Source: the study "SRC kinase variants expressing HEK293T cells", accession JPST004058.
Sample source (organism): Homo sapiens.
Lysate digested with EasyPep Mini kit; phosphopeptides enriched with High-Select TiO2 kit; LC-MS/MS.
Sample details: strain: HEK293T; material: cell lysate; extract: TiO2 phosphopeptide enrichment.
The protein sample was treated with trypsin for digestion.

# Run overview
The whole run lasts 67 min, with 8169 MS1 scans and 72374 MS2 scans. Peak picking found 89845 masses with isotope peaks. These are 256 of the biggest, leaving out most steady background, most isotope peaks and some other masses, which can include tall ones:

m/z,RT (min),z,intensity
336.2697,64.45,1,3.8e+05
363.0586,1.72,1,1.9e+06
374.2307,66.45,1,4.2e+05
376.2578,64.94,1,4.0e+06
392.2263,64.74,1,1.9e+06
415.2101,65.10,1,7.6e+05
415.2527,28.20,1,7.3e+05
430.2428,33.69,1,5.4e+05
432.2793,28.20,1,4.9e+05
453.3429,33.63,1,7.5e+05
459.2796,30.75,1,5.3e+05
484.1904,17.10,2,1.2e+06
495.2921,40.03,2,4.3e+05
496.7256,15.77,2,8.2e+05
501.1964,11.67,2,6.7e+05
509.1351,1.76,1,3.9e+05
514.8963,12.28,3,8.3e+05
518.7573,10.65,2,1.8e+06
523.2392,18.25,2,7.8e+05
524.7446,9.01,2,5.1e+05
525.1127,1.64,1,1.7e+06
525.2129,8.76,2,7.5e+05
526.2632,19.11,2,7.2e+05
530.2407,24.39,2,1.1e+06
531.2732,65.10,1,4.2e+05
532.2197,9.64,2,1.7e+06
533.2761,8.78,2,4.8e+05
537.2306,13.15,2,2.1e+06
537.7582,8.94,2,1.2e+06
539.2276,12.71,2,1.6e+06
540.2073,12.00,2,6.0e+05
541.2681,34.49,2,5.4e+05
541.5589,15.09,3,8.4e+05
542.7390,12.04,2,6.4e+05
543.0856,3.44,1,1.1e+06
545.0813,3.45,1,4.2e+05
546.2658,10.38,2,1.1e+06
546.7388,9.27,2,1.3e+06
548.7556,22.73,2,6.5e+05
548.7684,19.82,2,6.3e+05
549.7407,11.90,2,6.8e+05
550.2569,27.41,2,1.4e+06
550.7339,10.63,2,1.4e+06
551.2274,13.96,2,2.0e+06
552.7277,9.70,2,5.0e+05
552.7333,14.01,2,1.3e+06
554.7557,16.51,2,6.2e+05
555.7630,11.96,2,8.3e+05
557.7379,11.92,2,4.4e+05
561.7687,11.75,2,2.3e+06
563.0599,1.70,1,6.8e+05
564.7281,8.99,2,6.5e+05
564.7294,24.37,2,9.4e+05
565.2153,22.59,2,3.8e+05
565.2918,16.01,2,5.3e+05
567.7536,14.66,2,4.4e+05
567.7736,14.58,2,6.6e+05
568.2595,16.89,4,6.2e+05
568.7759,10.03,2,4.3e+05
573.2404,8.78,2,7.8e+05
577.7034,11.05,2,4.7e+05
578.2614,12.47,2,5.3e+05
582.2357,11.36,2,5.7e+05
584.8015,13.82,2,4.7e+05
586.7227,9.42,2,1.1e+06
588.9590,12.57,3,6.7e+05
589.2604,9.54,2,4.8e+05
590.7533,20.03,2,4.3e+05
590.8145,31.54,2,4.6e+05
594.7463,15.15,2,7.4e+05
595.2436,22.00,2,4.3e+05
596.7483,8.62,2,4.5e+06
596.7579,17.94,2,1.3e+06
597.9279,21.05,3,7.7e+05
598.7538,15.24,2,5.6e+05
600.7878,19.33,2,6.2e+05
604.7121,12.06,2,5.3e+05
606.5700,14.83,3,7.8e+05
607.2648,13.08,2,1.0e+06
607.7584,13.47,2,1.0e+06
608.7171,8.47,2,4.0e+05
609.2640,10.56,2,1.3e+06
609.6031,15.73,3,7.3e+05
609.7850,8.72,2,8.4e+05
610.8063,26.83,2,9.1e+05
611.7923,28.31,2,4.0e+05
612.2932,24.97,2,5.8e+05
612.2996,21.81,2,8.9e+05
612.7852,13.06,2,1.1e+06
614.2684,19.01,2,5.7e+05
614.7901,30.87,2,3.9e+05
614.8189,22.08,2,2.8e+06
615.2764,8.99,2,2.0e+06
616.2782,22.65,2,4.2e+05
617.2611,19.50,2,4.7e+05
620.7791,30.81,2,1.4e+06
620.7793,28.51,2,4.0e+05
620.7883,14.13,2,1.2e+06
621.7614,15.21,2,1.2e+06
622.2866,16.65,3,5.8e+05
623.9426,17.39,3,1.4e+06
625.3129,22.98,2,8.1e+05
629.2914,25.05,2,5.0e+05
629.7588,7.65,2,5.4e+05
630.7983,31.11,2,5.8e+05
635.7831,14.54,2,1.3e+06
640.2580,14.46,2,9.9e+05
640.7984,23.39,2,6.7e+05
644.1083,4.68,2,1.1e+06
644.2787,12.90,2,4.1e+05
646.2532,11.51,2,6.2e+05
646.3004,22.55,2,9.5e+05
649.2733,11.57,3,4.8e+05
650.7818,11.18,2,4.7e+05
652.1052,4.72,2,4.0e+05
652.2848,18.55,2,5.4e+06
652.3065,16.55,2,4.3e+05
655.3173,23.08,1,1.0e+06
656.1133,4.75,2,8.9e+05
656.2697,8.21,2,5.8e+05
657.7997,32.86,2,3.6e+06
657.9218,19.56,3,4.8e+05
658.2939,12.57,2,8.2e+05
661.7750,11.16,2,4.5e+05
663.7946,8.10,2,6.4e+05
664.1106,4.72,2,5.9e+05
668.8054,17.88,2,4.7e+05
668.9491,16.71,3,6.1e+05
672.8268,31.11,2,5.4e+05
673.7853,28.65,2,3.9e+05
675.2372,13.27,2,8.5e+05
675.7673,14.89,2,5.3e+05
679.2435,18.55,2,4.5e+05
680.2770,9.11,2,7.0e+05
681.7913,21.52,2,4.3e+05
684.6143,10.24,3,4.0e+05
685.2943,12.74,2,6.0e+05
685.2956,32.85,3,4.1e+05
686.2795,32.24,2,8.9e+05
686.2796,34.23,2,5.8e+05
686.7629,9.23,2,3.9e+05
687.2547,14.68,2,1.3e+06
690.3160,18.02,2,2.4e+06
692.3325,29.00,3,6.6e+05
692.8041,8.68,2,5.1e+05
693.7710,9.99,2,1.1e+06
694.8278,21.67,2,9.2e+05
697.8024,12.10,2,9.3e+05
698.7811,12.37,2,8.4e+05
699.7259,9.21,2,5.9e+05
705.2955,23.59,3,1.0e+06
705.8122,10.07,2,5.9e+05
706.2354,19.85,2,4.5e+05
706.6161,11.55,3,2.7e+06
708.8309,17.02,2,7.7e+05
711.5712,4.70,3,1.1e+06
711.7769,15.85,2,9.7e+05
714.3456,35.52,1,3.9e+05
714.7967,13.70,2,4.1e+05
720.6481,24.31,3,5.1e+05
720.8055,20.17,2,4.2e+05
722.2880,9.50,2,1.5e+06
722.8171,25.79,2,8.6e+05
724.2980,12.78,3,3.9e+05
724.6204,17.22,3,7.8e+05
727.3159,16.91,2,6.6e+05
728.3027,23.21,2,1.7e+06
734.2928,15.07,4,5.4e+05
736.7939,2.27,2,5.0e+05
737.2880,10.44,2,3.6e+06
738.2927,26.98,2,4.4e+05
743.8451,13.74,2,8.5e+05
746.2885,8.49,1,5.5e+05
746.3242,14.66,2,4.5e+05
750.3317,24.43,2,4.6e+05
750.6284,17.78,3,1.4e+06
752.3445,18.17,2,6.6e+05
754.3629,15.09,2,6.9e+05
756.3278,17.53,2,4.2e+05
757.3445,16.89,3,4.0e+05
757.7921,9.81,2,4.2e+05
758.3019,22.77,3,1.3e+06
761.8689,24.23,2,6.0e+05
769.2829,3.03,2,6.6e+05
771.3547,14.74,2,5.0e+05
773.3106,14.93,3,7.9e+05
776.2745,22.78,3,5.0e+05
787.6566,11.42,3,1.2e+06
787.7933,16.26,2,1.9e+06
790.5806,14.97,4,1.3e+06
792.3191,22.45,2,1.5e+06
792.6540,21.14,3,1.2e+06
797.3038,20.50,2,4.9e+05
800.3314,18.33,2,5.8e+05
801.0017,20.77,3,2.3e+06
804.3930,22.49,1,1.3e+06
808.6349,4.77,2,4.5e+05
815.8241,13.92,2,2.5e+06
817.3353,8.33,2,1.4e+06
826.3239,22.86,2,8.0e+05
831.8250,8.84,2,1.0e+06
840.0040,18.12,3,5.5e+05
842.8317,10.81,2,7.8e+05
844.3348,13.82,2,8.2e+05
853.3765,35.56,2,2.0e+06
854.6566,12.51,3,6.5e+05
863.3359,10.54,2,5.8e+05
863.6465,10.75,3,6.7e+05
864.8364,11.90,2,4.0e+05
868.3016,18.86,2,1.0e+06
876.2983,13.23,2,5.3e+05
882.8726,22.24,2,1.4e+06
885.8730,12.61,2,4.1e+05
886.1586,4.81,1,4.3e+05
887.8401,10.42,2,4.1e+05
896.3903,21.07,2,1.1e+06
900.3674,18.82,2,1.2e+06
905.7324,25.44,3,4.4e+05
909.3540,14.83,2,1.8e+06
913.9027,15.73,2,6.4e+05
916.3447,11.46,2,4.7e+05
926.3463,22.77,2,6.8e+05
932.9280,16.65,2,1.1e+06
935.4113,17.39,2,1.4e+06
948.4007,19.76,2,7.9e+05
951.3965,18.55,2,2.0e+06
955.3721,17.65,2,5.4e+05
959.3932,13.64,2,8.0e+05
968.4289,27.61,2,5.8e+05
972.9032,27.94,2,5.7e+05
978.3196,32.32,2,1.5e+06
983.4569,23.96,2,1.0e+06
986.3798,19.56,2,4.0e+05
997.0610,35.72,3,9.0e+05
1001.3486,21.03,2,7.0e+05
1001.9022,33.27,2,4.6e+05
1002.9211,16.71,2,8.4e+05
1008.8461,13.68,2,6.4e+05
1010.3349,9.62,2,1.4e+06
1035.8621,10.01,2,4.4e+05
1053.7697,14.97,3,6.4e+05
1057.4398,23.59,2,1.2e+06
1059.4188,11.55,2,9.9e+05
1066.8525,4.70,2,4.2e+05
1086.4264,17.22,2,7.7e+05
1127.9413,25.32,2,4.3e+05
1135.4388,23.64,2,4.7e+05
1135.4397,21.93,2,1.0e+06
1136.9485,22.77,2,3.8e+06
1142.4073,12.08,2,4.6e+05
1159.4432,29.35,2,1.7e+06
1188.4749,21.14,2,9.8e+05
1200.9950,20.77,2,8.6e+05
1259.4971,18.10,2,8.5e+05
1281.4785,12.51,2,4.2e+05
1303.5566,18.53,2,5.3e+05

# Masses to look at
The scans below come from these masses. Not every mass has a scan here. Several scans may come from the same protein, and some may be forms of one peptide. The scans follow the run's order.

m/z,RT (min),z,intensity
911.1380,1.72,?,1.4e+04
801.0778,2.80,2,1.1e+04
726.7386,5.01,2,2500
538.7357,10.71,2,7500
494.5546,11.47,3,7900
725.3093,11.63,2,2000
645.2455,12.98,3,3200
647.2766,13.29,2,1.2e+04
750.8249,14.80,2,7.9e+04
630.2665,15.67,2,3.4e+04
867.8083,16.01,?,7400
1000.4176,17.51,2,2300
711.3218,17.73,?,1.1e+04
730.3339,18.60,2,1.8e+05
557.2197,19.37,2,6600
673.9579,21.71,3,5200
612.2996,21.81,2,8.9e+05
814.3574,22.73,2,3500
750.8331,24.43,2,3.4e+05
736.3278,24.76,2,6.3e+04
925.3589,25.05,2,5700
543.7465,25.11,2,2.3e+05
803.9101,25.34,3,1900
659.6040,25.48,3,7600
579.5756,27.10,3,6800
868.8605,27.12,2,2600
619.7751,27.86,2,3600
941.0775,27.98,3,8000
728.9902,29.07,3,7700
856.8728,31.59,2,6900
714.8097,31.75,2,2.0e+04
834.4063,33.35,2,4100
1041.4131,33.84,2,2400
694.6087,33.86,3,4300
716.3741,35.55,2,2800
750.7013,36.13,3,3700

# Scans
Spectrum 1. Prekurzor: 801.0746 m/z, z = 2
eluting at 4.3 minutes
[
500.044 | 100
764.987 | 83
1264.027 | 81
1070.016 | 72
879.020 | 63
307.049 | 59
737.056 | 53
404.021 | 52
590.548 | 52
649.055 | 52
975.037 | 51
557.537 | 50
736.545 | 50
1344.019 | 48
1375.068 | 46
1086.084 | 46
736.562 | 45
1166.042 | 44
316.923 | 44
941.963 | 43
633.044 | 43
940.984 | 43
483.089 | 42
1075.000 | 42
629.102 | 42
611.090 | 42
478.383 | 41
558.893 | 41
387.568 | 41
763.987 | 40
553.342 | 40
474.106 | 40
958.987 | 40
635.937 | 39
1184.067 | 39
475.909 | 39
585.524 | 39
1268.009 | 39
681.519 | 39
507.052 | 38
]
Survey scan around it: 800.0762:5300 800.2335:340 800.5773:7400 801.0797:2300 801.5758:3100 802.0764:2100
Fragment annotation: no assignments
Peptide call: none found

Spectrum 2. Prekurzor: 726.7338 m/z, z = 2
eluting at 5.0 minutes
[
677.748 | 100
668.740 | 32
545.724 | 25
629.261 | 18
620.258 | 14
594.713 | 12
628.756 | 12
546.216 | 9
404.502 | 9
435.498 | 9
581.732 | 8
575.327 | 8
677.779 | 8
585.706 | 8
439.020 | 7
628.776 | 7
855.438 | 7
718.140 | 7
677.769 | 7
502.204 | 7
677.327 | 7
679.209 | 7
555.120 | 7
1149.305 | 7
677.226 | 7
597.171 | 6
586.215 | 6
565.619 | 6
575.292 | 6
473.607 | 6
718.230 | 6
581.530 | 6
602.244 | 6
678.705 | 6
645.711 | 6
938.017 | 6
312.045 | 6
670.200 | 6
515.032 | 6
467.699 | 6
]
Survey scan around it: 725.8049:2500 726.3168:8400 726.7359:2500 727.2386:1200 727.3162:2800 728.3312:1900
Fragment annotation: 575.292 (y4), 467.699 (y7++), 594.713 (y9++), 1149.305 (b9), 502.204 (y8-H3PO4++), 545.724 (y9-H3PO4++), 585.706 (y9-H2O++), 677.748 (precursor-H3PO4++), 718.230 (precursor-NH3++)
Peptide call: S[Phospho]PSS[Phospho]EDDRDER, 75%; else S[Phospho]PS[Phospho]SEDDRDER, 10%; else SPS[Phospho]S[Phospho]EDDRDER, 5%
Same sequence; the site is what is uncertain.

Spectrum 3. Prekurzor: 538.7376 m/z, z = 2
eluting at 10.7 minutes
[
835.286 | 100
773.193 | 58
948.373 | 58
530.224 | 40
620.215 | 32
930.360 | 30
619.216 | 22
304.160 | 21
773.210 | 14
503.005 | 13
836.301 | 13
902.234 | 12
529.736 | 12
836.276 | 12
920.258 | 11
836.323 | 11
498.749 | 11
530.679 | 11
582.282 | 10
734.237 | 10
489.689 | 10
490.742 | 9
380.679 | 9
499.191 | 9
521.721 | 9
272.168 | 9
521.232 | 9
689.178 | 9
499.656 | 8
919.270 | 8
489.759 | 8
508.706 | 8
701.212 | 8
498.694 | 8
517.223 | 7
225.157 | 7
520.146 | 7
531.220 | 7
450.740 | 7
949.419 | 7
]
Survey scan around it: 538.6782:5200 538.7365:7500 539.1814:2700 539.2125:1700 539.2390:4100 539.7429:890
Fragment annotation: 619.216 (y5), 734.237 (y6), 835.286 (y7), 948.373 (y8), 930.360 (b8), 225.157 (b2-NH3), 529.736 (precursor-H2O++), 530.224 (precursor-NH3++)
Peptide call: KITDY[Phospho]GGDK, 99%

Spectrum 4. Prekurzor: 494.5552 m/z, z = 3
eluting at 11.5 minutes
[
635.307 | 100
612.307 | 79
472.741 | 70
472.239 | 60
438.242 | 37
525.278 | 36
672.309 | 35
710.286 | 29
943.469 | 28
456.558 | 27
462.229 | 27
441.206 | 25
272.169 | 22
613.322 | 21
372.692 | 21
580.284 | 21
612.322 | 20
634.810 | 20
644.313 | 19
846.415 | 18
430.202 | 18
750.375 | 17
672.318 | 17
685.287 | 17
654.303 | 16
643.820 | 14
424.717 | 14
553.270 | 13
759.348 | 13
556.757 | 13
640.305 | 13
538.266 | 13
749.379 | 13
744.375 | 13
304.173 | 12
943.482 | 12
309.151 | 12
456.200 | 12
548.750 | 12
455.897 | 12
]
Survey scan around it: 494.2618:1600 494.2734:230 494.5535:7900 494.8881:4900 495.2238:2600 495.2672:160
Fragment annotation: 272.169 (y2), 710.286 (y6), 441.206 (b4), 538.266 (b5), 635.307 (b6), 430.202 (b8++), 438.242 (y4-H3PO4), 525.278 (y5-H3PO4), 612.307 (y6-H3PO4), 846.415 (y8-H3PO4), 943.469 (y9-H3PO4), 472.239 (y9-H3PO4++), 643.820 (y12-H3PO4++), 556.757 (b11-H3PO4++), 472.741 (y9-H3PO4++ 13C)
Peptide call: PQSQPPHSSPS[Phospho]PR, 98%

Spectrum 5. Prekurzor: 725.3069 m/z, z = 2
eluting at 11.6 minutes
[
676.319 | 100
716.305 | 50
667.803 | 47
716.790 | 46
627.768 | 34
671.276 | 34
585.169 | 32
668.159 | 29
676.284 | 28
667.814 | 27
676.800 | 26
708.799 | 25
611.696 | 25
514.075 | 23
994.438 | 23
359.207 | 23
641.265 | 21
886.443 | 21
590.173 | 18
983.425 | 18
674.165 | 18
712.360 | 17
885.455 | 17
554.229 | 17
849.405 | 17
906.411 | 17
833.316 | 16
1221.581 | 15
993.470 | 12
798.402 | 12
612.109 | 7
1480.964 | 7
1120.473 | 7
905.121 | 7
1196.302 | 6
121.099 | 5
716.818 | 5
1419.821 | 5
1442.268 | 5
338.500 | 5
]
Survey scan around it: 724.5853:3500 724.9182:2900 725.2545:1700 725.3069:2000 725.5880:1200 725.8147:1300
Fragment annotation: 359.207 (y3), 983.425 (y9), 1120.473 (y10), 554.229 (b5), 641.265 (b6), 798.402 (y8-H3PO4), 885.455 (y9-H3PO4), 906.411 (b9-H2O), 676.319 (precursor-H3PO4++), 716.305 (precursor-H2O++), 716.790 (precursor-NH3++)
Peptide call: NQSHSSPSVS[Phospho]PSR, 45%; else NQSHSSPS[Phospho]VSPSR, 40%; else NQSHSS[Phospho]PSVSPSR, 5%
Same sequence; the site is what is uncertain.

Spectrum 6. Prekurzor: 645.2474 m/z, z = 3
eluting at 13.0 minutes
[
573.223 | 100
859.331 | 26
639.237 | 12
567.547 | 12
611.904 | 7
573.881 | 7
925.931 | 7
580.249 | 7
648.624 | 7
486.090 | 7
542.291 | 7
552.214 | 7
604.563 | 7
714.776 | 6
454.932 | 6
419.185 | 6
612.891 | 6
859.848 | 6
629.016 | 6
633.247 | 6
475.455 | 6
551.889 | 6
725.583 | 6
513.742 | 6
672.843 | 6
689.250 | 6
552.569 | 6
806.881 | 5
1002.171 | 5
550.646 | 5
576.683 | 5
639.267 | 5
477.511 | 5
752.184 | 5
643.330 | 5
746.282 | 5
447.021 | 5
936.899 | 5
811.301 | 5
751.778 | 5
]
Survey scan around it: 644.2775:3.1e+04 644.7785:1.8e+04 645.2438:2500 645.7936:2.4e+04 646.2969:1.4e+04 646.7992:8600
Fragment annotation: 689.250 (y11++), 746.282 (y12++), 859.331 (y14++), 573.223 (y14+++), 639.237 (precursor-H2O+++)
Peptide call: TDPENTDY[Phospho]TM[Oxidation]EHGATR, 50%

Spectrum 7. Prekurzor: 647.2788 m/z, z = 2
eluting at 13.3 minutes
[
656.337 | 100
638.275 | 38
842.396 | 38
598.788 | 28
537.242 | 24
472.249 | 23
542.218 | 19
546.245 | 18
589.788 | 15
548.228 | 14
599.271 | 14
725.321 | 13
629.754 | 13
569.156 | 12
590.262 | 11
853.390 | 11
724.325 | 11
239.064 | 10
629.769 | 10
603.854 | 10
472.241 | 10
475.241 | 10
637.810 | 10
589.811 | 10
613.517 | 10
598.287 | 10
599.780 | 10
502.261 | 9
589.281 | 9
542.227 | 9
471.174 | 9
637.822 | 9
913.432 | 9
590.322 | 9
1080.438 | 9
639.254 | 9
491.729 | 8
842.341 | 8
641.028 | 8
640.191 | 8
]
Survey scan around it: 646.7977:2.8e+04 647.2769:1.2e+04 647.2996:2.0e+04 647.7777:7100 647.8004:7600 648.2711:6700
Fragment annotation: 472.249 (y6), 639.254 (y7), 853.390 (y9), 546.245 (y11++), 537.242 (y11-H2O++), 724.325 (b7-H3PO4), 598.287 (precursor-H3PO4++), 638.275 (precursor-H2O++)
Peptide call: SDHTLTS[Phospho]PGGGGK, 70%; else SDHT[Phospho]LTSPGGGGK, 15%; else SDHTLT[Phospho]SPGGGGK, 5%
Same sequence; the site is what is uncertain.

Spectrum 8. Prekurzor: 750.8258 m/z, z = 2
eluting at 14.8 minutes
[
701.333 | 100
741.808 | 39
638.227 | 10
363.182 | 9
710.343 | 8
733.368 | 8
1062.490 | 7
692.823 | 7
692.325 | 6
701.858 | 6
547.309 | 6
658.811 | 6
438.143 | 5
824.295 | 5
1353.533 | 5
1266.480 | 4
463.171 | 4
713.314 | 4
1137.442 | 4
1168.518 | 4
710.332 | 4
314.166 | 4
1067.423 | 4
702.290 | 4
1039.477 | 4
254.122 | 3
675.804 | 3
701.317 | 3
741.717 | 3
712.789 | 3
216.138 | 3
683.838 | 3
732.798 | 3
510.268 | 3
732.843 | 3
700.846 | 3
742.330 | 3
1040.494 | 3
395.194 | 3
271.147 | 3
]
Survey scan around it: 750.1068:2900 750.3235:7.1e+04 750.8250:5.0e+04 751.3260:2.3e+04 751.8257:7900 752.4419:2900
Fragment annotation: 363.182 (y3), 547.309 (y5), 733.368 (y7), 1062.490 (y10), 271.147 (b2), 438.143 (b3), 638.227 (b5), 824.295 (b7), 1137.442 (b10), 1266.480 (b11), 1353.533 (b12), 216.138 (y2-H2O), 254.122 (b2-NH3), 1039.477 (b10-H3PO4), 1168.518 (b11-H3PO4), 701.333 (precursor-H3PO4++), 741.808 (precursor-NH3++)
Peptide call: NRS[Phospho]AEEGELAESK as its M+1 isotope, 85%

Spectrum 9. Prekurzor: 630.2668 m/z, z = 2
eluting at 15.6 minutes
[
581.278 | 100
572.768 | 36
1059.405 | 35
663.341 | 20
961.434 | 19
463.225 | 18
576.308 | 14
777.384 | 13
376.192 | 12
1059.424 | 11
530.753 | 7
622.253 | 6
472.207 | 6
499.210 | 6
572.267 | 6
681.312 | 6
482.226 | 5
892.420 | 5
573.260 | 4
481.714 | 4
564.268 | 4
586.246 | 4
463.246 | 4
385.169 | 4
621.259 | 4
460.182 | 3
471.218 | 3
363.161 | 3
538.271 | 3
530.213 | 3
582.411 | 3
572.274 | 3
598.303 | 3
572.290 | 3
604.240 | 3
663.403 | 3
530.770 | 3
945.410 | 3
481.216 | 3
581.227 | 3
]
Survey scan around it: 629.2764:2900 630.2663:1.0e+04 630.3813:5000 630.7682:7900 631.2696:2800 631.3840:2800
Fragment annotation: 376.192 (y3), 463.225 (y4), 576.308 (y5), 663.341 (y6), 777.384 (y7), 892.420 (y8), 1059.405 (y9), 530.213 (y9++), 961.434 (y9-H3PO4), 481.216 (y9-H3PO4++), 530.753 (y10-H3PO4++), 385.169 (b4-H3PO4), 499.210 (b5-H3PO4), 586.246 (b6-H3PO4), 581.278 (precursor-H3PO4++), 621.259 (precursor-H2O++)
Peptide call: TVS[Phospho]DNSLSNSR, 99%

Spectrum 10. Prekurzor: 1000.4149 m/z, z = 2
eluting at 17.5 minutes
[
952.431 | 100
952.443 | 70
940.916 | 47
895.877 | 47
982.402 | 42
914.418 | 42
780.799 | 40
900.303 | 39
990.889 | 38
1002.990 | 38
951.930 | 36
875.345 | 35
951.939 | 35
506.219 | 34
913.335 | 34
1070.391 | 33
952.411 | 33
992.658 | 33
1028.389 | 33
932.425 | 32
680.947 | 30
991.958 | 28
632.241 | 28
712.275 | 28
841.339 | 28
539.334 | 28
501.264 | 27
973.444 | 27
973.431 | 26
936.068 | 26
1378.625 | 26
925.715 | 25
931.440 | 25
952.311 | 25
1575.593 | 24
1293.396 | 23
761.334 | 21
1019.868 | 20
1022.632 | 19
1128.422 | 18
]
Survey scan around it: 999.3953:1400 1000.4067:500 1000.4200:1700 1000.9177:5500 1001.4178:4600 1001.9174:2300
Fragment annotation: no assignments
Peptide call: not identified

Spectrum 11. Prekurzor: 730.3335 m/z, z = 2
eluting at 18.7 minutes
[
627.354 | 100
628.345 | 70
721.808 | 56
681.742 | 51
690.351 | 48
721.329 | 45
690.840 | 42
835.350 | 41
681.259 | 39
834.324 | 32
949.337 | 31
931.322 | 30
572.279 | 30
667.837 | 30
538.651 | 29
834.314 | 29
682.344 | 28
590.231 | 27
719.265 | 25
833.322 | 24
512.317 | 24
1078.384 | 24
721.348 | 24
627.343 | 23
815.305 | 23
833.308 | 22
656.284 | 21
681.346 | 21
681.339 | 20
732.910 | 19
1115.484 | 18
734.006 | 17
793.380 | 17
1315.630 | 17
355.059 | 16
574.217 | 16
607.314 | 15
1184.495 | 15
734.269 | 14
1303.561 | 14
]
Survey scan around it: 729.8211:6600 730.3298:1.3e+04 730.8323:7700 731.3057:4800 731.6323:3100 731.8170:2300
Fragment annotation: 590.231 (y4), 719.265 (y5), 833.322 (y6), 1303.561 (y10), 512.317 (b4), 627.343 (b5), 815.305 (y6-H2O), 931.322 (y7-NH3), 681.346 (precursor-H3PO4++), 721.329 (precursor-H2O++), 721.808 (precursor-NH3++)
Peptide call: RLIEDNEY[Phospho]TAR, 98%

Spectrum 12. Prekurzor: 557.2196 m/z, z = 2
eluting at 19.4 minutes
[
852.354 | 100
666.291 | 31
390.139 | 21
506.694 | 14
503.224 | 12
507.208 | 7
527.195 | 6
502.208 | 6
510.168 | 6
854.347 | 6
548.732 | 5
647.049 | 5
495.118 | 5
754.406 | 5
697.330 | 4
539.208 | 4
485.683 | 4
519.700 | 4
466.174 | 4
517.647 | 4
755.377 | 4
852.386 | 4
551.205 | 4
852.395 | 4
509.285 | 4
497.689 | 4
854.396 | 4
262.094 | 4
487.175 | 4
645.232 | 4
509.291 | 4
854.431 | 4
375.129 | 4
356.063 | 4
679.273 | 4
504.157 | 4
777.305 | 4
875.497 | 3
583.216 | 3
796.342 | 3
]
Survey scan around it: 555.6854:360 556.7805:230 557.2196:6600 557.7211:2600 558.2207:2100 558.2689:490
Fragment annotation: 390.139 (y2), 503.224 (y3), 666.291 (y4), 852.354 (y6), 506.694 (y7++), 497.689 (y7-H2O++)
Peptide call: TC[Carbamidomethyl]GEYIY[Phospho]K, 99%

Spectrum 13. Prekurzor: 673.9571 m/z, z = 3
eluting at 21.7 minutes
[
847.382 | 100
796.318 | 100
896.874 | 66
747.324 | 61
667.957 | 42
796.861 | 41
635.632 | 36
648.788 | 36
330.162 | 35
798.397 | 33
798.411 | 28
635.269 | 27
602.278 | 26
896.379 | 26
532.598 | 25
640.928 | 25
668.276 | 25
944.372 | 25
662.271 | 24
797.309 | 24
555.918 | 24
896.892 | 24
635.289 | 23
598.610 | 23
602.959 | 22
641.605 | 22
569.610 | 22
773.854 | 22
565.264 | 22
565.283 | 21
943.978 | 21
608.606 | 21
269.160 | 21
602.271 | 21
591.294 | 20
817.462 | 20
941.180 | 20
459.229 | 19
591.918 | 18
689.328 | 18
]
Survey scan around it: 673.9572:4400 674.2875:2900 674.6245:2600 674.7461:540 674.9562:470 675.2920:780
Fragment annotation: 591.294 (y5), 648.788 (y11++), 796.318 (y13++), 896.379 (y15++), 330.162 (b3), 747.324 (y13-H3PO4++), 796.861 (y14-H3PO4++), 847.382 (y15-H3PO4++), 667.957 (precursor-H2O+++), 668.276 (precursor-NH3+++)
Peptide call: VETVS[Phospho]QPSES[Phospho]PKDTIDK, 70%; else VETVS[Phospho]QPS[Phospho]ESPKDTIDK, 10%; else VETVSQPS[Phospho]ES[Phospho]PKDTIDK, 5%
Same sequence; the site is what is uncertain.

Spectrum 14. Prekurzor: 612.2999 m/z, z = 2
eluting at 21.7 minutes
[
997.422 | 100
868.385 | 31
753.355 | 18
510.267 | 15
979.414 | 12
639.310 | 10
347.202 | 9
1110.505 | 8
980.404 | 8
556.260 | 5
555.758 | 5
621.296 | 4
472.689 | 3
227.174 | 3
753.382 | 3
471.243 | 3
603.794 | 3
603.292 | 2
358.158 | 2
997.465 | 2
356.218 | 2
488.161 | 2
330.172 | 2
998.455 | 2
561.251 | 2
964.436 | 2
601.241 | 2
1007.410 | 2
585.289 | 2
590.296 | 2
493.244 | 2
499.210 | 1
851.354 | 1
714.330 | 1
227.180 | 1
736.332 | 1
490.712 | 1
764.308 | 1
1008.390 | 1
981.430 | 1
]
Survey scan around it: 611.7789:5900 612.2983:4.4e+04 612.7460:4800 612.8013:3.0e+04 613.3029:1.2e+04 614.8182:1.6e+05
Fragment annotation: 347.202 (y3), 510.267 (y4), 639.310 (y5), 753.355 (y6), 868.385 (y7), 997.422 (y8), 499.210 (y8++), 1110.505 (y9), 555.758 (y9++), 227.174 (b2), 356.218 (b3), 471.243 (b4), 585.289 (b5), 714.330 (b6), 330.172 (y3-NH3), 493.244 (y4-NH3), 621.296 (y5-H2O), 736.332 (y6-NH3), 851.354 (y7-NH3), 979.414 (y8-H2O), 980.404 (y8-NH3), 603.292 (precursor-H2O++), 603.794 (precursor-NH3++), 358.158 (int IED), 488.161 (int EDNE), 556.260 (y9++ 13C)
Peptide call: LIEDNEYTAR, 99%

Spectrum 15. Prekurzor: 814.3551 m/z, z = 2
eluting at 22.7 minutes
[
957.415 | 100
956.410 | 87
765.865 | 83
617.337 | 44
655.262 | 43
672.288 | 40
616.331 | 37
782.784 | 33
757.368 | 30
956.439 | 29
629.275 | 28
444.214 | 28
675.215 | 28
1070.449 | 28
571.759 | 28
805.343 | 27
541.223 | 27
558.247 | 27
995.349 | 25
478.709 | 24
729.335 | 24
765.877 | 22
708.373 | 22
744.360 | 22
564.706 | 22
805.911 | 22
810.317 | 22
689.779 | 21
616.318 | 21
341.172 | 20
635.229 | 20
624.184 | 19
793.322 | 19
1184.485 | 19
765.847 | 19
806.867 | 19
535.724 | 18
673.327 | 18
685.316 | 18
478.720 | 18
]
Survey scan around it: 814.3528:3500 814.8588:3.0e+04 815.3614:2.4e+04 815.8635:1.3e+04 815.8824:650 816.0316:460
Fragment annotation: 616.331 (y6), 956.410 (y8), 478.709 (y8++), 1070.449 (y9), 535.724 (y9++), 1184.485 (y10), 444.214 (b5), 558.247 (b6), 672.288 (b7), 541.223 (b6-NH3), 655.262 (b7-NH3), 995.349 (b9-NH3), 805.343 (precursor-H2O++), 957.415 (y8 13C)
Peptide call: DGSLANNPY[Phospho]PGDVTK, 90%

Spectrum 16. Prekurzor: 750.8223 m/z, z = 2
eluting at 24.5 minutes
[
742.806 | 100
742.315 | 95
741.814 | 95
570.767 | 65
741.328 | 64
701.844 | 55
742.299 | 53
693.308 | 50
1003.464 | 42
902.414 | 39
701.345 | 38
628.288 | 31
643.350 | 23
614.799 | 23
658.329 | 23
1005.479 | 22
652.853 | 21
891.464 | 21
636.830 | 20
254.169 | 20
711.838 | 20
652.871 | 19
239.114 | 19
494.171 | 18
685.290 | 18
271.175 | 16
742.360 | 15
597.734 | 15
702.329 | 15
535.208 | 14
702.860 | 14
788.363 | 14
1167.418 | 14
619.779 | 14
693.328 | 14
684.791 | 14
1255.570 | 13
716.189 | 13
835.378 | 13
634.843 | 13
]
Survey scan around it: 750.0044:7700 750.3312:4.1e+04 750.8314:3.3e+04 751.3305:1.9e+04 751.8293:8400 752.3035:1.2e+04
Fragment annotation: 701.345 (y5), 788.363 (y6), 902.414 (y7), 1003.464 (y8), 570.767 (y9++), 693.308 (y11++), 271.175 (y2-NH3), 684.791 (y11-NH3++), 701.844 (precursor-H3PO4++), 741.814 (precursor-H2O++), 742.299 (precursor-NH3++), 685.290 (y11-NH3++ 13C), 742.315 (precursor-H2O++ 13C)
Peptide call: DMNHTNSY[Phospho]GIIR, 99%

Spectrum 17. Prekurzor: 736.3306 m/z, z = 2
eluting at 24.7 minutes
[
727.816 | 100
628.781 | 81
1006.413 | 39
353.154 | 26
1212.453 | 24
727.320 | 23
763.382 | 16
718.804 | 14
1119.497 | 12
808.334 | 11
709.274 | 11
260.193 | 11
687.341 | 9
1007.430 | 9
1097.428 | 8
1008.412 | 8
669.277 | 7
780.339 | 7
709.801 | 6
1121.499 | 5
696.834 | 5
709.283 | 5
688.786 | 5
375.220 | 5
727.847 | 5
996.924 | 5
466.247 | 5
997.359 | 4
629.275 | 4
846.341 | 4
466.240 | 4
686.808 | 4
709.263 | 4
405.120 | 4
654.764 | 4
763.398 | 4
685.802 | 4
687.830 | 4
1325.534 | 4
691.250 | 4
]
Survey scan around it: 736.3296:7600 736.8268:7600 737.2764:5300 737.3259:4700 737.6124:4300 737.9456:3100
Fragment annotation: 260.193 (y2), 375.220 (y3), 763.382 (y7), 1006.413 (y8), 1119.497 (y9), 628.781 (y10++), 685.802 (y11++), 353.154 (b3), 466.240 (b4), 709.274 (b5), 808.334 (b6), 1097.428 (b9), 1212.453 (b10), 1325.534 (b11), 691.250 (b5-H2O), 654.764 (b11-NH3++), 780.339 (a6), 687.341 (precursor-H3PO4++), 727.320 (precursor-H2O++), 727.816 (precursor-NH3++)
Peptide call: TNHIY[Phospho]VSSDDIK, 99%

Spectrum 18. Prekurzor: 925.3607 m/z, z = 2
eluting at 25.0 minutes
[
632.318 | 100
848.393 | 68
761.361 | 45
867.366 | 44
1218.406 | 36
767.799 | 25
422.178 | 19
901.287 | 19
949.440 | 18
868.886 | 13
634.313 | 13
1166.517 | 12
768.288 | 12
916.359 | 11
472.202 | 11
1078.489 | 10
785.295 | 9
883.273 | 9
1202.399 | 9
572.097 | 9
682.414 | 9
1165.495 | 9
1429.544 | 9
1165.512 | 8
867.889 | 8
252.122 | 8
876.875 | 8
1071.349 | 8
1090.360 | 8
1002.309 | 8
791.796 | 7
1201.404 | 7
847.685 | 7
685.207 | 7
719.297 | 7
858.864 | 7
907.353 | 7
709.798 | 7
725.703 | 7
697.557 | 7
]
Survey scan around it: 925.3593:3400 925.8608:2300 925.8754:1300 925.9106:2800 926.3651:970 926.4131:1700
Fragment annotation: 422.178 (y3), 632.318 (y5), 761.361 (y6), 848.393 (y7), 949.440 (y8), 1078.489 (y9), 1165.512 (y10), 767.799 (y13++), 685.207 (b6), 901.287 (b8), 1218.406 (b11), 1429.544 (y12-H2O), 472.202 (b5-H3PO4), 883.273 (b8-H2O), 1071.349 (b10-H2O), 916.359 (precursor-H2O++)
Peptide call: DSISS[Phospho]DSETSEPLSC[Carbamidomethyl]R, 65%; else DSIS[Phospho]SDSETSEPLSC[Carbamidomethyl]R, 25%; else DS[Phospho]ISSDSETSEPLSC[Carbamidomethyl]R, 5%
Same sequence; the site is what is uncertain.

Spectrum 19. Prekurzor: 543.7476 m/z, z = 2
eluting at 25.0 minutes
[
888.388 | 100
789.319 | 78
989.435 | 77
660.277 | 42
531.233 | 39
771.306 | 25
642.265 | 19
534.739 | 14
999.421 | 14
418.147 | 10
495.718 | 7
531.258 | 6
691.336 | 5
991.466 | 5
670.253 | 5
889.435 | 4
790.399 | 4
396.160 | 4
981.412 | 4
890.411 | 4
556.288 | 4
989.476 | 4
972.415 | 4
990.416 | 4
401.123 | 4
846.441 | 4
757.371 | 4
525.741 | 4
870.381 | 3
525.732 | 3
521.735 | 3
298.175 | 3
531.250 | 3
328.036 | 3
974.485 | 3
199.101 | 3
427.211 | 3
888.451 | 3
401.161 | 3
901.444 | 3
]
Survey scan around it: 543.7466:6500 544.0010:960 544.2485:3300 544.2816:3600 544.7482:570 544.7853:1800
Fragment annotation: 418.147 (y2), 531.233 (y3), 660.277 (y4), 789.319 (y5), 888.388 (y6), 989.435 (y7), 298.175 (b3), 401.123 (y2-NH3), 642.265 (y4-H2O), 771.306 (y5-H2O), 870.381 (y6-H2O), 972.415 (y7-NH3), 534.739 (precursor-H2O++)
Peptide call: PTVEELY[Phospho]R, 99%

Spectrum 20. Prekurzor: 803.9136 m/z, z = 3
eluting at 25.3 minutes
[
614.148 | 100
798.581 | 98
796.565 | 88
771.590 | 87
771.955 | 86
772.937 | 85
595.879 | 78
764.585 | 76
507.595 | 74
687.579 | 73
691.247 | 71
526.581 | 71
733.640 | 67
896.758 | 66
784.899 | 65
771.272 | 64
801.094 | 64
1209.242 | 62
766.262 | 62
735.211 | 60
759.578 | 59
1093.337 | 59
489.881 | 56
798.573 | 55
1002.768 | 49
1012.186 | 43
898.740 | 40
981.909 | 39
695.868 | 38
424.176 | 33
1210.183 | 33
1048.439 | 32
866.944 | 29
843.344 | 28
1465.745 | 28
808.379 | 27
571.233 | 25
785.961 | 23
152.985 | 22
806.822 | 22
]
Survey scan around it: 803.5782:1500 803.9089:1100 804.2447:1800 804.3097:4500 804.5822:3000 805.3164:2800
Fragment annotation: no assignments
Peptide call: no confident match

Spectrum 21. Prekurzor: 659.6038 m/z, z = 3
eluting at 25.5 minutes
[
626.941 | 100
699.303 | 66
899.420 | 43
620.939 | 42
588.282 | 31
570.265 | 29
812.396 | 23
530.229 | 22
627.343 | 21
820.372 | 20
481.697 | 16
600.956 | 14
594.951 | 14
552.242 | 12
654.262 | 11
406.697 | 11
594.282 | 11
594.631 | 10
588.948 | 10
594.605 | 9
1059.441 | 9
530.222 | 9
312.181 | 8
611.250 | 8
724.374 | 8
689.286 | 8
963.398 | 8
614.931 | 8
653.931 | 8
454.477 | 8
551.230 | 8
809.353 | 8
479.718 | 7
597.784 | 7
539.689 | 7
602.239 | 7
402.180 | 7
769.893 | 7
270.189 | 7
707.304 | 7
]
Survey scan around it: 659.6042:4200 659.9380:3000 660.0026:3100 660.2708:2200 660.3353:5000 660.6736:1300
Fragment annotation: 312.181 (y2), 570.265 (y4), 699.303 (y5), 812.396 (y6), 406.697 (y6++), 899.420 (y7), 1059.441 (y8), 530.229 (y8++), 270.189 (b2), 551.230 (b4), 539.689 (b8++), 552.242 (y4-H2O), 820.372 (b7-H3PO4), 626.941 (precursor-H3PO4+++), 653.931 (precursor-NH3+++), 654.262 (precursor-NH3+++ 13C)
Peptide call: RLS[Phospho]NS[Phospho]SLC[Carbamidomethyl]SIEEEHR, 50%; else RLS[Phospho]NSS[Phospho]LC[Carbamidomethyl]SIEEEHR, 35%; else RLSNS[Phospho]S[Phospho]LC[Carbamidomethyl]SIEEEHR, 15%
Same sequence; the site is what is uncertain.

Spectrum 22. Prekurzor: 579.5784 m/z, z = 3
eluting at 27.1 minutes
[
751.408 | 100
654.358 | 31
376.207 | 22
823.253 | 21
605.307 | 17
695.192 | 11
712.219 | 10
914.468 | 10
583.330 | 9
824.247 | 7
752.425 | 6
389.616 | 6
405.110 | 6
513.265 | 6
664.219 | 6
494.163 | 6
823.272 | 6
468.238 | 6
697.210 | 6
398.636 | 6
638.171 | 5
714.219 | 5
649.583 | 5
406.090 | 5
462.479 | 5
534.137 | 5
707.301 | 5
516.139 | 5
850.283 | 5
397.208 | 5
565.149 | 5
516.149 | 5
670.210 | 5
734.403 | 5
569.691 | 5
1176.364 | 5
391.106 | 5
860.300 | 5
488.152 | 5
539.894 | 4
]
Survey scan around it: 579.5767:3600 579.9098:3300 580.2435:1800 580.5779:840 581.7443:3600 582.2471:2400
Fragment annotation: 583.330 (y5), 654.358 (y6), 751.408 (y7), 376.207 (y7++), 914.468 (y8), 638.171 (b4), 695.192 (b5), 823.253 (b6), 513.265 (y9-NH3++), 397.208 (int PADL), 516.149 (int SY[Phospho]GQ), 605.307 (int PADLAH)
Peptide call: FC[Carbamidomethyl]SY[Phospho]GQYPADLAHK, 85%; else FC[Carbamidomethyl]S[Phospho]YGQYPADLAHK, 5%
Same sequence; the site is what is uncertain.

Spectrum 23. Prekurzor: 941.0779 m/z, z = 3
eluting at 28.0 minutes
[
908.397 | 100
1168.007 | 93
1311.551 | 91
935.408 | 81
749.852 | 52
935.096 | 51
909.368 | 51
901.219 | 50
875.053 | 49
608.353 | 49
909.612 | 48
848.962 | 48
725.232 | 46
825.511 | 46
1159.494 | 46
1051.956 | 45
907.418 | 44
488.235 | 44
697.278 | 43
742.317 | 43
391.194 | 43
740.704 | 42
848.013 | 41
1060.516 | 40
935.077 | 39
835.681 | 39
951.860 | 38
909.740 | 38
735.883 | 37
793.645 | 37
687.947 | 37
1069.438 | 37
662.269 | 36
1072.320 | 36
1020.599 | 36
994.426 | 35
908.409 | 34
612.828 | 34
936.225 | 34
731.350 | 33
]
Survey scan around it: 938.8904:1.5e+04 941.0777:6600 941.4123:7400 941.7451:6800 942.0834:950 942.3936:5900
Fragment annotation: 1051.956 (y19++), 488.235 (b5), 907.418 (b10), 908.409 (precursor-H3PO4+++), 935.077 (precursor-H2O+++), 935.408 (precursor-NH3+++)
Peptide call: VTGTEGSSSTLVDY[Phospho]TSTSSTGGS[Phospho]PVRK, 10%; else VTGTEGSSSTLVDYTSTSS[Phospho]TGGS[Phospho]PVRK, 10%; else VTGTEGSSSTLVDYTSTS[Phospho]STGGS[Phospho]PVRK, 5%; else VTGTEGSSSTLVDYTS[Phospho]TSSTGGS[Phospho]PVRK, 5%
Same sequence; the site is what is uncertain.

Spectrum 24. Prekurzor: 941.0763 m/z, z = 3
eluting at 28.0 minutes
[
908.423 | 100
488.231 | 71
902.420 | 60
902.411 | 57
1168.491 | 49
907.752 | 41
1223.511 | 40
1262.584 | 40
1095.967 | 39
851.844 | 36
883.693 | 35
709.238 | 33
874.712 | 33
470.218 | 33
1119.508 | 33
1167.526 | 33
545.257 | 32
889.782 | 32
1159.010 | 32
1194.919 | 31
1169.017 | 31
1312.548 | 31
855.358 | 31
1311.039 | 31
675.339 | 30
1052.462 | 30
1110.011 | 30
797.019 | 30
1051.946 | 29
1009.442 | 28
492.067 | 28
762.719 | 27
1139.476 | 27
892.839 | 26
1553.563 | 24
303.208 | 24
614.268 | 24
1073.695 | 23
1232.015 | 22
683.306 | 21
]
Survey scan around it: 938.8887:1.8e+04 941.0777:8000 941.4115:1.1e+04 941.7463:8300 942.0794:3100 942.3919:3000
Fragment annotation: 303.208 (y2), 851.844 (y15++), 1051.946 (y19++), 1232.015 (y23++), 855.358 (y24+++), 1311.039 (y25++), 488.231 (b5), 545.257 (b6), 892.839 (y16-NH3++), 1223.511 (y23-NH3++), 470.218 (b5-H2O), 614.268 (b7-H2O), 908.423 (precursor-H3PO4+++)
Peptide call: VTGTEGSSSTLVDY[Phospho]TSTSSTGGS[Phospho]PVRK, 25%; else VTGTEGSSSTLVDYTSTSS[Phospho]TGGS[Phospho]PVRK, 10%; else VTGTEGSSSTLVDYTS[Phospho]TSSTGGS[Phospho]PVRK, 10%; else VTGTEGSSSTLVDYTSTS[Phospho]STGGS[Phospho]PVRK, 10%
Same sequence; the site is what is uncertain.

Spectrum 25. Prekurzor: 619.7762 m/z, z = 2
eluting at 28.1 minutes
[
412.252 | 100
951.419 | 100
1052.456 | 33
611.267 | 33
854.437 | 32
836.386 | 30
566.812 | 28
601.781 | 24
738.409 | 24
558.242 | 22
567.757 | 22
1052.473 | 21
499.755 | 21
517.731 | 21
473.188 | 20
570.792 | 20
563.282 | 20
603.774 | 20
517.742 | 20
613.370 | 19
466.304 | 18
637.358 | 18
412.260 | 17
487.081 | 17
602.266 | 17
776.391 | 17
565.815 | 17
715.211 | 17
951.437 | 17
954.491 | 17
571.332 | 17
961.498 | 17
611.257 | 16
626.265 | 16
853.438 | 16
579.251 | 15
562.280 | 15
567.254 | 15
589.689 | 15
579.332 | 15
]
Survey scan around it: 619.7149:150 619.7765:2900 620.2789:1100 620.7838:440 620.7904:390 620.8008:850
Fragment annotation: 412.252 (y4), 579.251 (y5), 836.386 (y8), 951.419 (y9), 1052.473 (y10), 738.409 (y8-H3PO4), 853.438 (y9-H3PO4), 954.491 (y10-H3PO4), 517.731 (y10-H2O++), 570.792 (precursor-H3PO4++), 611.267 (precursor-NH3++)
Peptide call: WTDGSLS[Phospho]PPAK, 95%

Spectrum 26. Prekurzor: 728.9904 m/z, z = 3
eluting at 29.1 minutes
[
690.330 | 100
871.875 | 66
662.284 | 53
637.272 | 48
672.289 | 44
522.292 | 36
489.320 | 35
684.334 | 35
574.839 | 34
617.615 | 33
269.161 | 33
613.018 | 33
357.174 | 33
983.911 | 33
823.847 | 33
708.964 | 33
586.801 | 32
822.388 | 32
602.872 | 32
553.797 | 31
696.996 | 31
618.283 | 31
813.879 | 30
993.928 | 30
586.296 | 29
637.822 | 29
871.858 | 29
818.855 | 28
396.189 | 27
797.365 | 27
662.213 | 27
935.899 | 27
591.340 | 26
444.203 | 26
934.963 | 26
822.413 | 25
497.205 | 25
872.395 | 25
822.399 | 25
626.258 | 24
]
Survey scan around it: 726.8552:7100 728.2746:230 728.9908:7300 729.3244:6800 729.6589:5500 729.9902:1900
Fragment annotation: 684.334 (y6), 586.296 (y11++), 935.899 (y18++), 662.284 (y20+++), 444.203 (b5), 618.283 (b7), 818.855 (y16-H2O++), 822.388 (y17-H3PO4++), 983.911 (y20-H2O++), 586.801 (y11++ 13C)
Peptide call: SLGGESSGGTT[Phospho]PVGSFHTEAAR, 30%; else SLGGESS[Phospho]GGTTPVGSFHTEAAR, 10%; else SLGGESSGGT[Phospho]TPVGSFHTEAAR, 10%; else SLGGES[Phospho]SGGTTPVGSFHTEAAR, 5%
Same sequence; the site is what is uncertain.

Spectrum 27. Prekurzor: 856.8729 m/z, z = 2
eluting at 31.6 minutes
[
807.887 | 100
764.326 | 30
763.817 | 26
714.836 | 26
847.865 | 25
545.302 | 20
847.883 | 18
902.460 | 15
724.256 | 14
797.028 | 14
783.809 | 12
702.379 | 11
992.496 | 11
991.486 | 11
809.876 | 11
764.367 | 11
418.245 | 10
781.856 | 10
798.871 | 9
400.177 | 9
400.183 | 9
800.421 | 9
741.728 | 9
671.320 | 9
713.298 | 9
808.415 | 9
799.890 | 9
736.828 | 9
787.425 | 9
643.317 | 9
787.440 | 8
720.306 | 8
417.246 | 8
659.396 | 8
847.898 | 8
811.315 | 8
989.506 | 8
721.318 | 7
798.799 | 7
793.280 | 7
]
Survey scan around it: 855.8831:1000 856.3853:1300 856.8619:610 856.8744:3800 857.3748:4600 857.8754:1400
Fragment annotation: 417.246 (y3), 545.302 (y4), 787.425 (y6), 902.460 (y7), 989.506 (y8), 720.306 (y12++), 763.817 (y13++), 724.256 (b7), 671.320 (y12-H3PO4++), 714.836 (y13-H3PO4++), 764.367 (y14-H3PO4++), 400.183 (b5-H3PO4), 713.298 (b8-H3PO4), 793.280 (b8-H2O), 807.887 (precursor-H3PO4++), 847.865 (precursor-H2O++)
Peptide call: SVSGS[Phospho]PESDELQELR, 98%

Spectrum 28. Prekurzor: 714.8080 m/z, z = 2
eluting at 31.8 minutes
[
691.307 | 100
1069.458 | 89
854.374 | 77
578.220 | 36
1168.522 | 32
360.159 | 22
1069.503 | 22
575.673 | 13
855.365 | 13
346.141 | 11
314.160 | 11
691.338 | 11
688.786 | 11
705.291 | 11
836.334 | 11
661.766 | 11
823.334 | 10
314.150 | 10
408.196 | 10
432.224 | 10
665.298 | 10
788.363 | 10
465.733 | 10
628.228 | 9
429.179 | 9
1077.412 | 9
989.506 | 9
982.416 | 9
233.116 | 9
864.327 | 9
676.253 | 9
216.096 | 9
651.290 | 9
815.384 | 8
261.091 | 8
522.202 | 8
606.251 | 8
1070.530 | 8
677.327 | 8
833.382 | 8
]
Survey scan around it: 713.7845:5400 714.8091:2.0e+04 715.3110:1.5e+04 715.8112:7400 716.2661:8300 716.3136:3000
Fragment annotation: 578.220 (y4), 691.307 (y5), 854.374 (y6), 982.416 (y7), 1069.458 (y8), 1168.522 (y9), 261.091 (b2), 360.159 (b3), 429.179 (b4-H2O), 833.382 (b7-H2O), 1077.412 (b8-NH3), 216.096 (int SQ)
Peptide call: EMVSQYLY[Phospho]TSK, 99%

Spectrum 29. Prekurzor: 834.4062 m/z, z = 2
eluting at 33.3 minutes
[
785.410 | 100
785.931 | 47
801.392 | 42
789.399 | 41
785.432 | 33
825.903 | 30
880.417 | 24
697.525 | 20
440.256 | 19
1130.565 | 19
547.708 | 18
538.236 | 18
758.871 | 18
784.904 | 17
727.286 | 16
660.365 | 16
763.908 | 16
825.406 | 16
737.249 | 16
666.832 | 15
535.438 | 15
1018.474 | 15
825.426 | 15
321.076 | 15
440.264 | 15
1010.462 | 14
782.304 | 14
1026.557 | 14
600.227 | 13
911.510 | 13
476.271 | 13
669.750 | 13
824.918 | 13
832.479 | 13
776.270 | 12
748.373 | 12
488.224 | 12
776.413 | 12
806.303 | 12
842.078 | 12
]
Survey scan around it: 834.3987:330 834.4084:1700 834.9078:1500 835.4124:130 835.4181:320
Fragment annotation: 476.271 (y4), 660.365 (y6), 789.399 (y7), 1130.565 (y10), 538.236 (b4), 748.373 (b6), 440.264 (b4-H3PO4), 785.410 (precursor-H3PO4++), 825.406 (precursor-H2O++), 825.903 (precursor-NH3++)
Peptide call: RITS[Phospho]PLMEPSSIEK, 85%

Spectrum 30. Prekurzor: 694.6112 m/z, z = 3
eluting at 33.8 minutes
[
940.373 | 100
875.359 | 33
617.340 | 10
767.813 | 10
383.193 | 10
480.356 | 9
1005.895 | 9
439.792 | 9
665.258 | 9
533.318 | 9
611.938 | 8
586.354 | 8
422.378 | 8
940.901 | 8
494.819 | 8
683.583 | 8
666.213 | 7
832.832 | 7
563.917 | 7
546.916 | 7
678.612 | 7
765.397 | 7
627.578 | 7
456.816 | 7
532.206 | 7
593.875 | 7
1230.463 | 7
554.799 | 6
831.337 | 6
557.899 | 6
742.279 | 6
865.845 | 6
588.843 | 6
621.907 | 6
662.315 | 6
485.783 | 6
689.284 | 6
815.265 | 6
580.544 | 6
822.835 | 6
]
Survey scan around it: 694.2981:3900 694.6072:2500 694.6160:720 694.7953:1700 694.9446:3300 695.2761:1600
Fragment annotation: 765.397 (y6), 831.337 (y13++), 940.373 (y15++), 1005.895 (y16++), 822.835 (y13-NH3++), 865.845 (y14-H2O++)
Peptide call: AMMSQSGHEY[Phospho]DPINYMK, 85%

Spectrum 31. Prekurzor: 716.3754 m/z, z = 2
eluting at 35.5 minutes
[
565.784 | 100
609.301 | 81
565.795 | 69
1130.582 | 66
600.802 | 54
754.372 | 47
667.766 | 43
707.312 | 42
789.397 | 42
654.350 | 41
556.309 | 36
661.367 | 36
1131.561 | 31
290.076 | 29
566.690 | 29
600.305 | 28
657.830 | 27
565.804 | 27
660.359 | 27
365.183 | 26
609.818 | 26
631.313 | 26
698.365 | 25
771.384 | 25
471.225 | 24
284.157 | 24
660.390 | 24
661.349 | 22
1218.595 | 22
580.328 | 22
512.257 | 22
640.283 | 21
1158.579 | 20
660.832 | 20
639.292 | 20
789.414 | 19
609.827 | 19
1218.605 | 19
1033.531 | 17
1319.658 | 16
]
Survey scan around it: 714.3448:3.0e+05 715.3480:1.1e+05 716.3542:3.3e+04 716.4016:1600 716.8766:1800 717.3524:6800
Compared with scan 29, this peptide measures about 236.06 Da lighter. Shared peaks include scan 29's y6, y7 and y10.
Fragment annotation: 660.359 (y6), 789.397 (y7), 1033.531 (y9), 1130.582 (y10), 565.795 (y10++), 600.305 (y11-H2O++), 600.802 (y11-NH3++)
Peptide call: ITSPLMEPSSIEK, 90%

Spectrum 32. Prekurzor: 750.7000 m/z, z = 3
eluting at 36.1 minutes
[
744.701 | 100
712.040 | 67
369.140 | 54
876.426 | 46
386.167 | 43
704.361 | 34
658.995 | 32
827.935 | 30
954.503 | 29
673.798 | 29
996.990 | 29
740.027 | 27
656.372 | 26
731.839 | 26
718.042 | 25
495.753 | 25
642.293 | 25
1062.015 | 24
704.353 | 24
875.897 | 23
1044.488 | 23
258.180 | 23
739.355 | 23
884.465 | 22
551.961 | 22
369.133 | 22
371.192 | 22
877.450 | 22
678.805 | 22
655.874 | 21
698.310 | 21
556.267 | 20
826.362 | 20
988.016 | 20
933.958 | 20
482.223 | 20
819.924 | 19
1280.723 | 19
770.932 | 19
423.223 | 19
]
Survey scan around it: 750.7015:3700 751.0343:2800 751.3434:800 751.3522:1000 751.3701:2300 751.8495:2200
Fragment annotation: 704.361 (y12++), 876.426 (y15++), 996.990 (y17++), 386.167 (b3), 258.180 (y2-NH3), 369.140 (b3-NH3), 482.223 (b4-NH3), 826.362 (b7-NH3), 718.042 (precursor-H3PO4+++), 744.701 (precursor-H2O+++), 371.192 (int EQI)
Peptide call: QEQINTEPLEDTVLS[Phospho]PTKK, 50%; else QEQINTEPLEDTVLSPT[Phospho]KK, 5%
Same sequence; the site is what is uncertain.

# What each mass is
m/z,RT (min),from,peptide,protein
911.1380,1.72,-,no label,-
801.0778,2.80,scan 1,no label,-
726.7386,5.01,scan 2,S[Phospho]PSS[Phospho]EDDRDER (site uncertain),KATNB1
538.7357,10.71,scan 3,KITDY[Phospho]GGDK,SNRNP200
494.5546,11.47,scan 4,PQSQPPHSSPS[Phospho]PR,CREBBP (or a close relative)
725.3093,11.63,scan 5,NQSHSSPSVS[Phospho]PSR (site uncertain),RBBP6
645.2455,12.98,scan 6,TDPENTDY[Phospho]TM[Oxidation]EHGATR (uncertain),"YJU2, if the peptide is right"
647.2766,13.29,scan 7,SDHTLTS[Phospho]PGGGGK (site uncertain),NCOR2
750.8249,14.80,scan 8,NRS[Phospho]AEEGELAESK as its M+1 isotope,TNKS1BP1
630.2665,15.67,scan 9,TVS[Phospho]DNSLSNSR,FNBP1
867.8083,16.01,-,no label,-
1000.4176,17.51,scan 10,no label,-
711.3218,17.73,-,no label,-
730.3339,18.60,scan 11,RLIEDNEY[Phospho]TAR,YES1 (or a close relative)
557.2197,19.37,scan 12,TC[Carbamidomethyl]GEYIY[Phospho]K,YJU2
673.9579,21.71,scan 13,VETVS[Phospho]QPSES[Phospho]PKDTIDK (site uncertain),SCAF11
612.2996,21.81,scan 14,LIEDNEYTAR,YES1 (or a close relative)
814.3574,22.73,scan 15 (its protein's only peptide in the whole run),DGSLANNPY[Phospho]PGDVTK,UBAP2 (rests on one peptide)
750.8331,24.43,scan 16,DMNHTNSY[Phospho]GIIR,PRPF8
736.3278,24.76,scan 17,TNHIY[Phospho]VSSDDIK,PRPF8
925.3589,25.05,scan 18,DSISS[Phospho]DSETSEPLSC[Carbamidomethyl]R (site uncertain),KDM4A
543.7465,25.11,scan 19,PTVEELY[Phospho]R,API5
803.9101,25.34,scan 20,no label,-
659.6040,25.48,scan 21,RLS[Phospho]NS[Phospho]SLC[Carbamidomethyl]SIEEEHR (site uncertain),RALGAPA2
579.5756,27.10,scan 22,FC[Carbamidomethyl]SY[Phospho]GQYPADLAHK (site uncertain),APC
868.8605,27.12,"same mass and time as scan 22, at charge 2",FC[Carbamidomethyl]SY[Phospho]GQYPADLAHK (site uncertain),APC
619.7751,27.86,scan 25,WTDGSLS[Phospho]PPAK,ARHGEF11
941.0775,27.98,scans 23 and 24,VTGTEGSSSTLVDY[Phospho]TSTSSTGGS[Phospho]PVRK (only a guess),"RBBP6, if the peptide is right"
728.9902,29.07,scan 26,SLGGESSGGTT[Phospho]PVGSFHTEAAR (only a guess),"ARHGEF11, if the peptide is right"
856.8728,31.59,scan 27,SVSGS[Phospho]PESDELQELR,TICRR
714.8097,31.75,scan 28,EMVSQYLY[Phospho]TSK,DIAPH1
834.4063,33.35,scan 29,RITS[Phospho]PLMEPSSIEK,PSMA5
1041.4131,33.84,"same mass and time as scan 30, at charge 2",AMMSQSGHEY[Phospho]DPINYMK,RBBP6
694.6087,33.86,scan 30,AMMSQSGHEY[Phospho]DPINYMK,RBBP6
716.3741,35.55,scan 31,ITSPLMEPSSIEK,PSMA5
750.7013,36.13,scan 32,QEQINTEPLEDTVLS[Phospho]PTKK (only a guess),"POLR1G, if the peptide is right"

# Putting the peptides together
- Scans 5 and 30: 2 peptides of E3 ubiquitin-protein ligase RBBP6 (RBBP6, Q7Z6E9). These scans cover residues 133-149 and 1690-1702 of its 1792 residues. Scans 23 and 24 may belong here too.
- Scans 11 and 14: 2 peptides of Tyrosine-protein kinase Yes (YES1, P07947). These scans cover residues 419-429 of its 543 residues. Each could also come from a close relative.
- Scans 16 and 17: 2 peptides of Pre-mRNA-processing-splicing factor 8 (PRPF8, Q6P2Q9). These scans cover residues 1021-1032 and 2087-2098 of its 2335 residues.
- Scans 29 and 31: 2 peptides of Proteasome subunit alpha type-5 (PSMA5, P28066). These scans cover residues 53-66 of its 241 residues.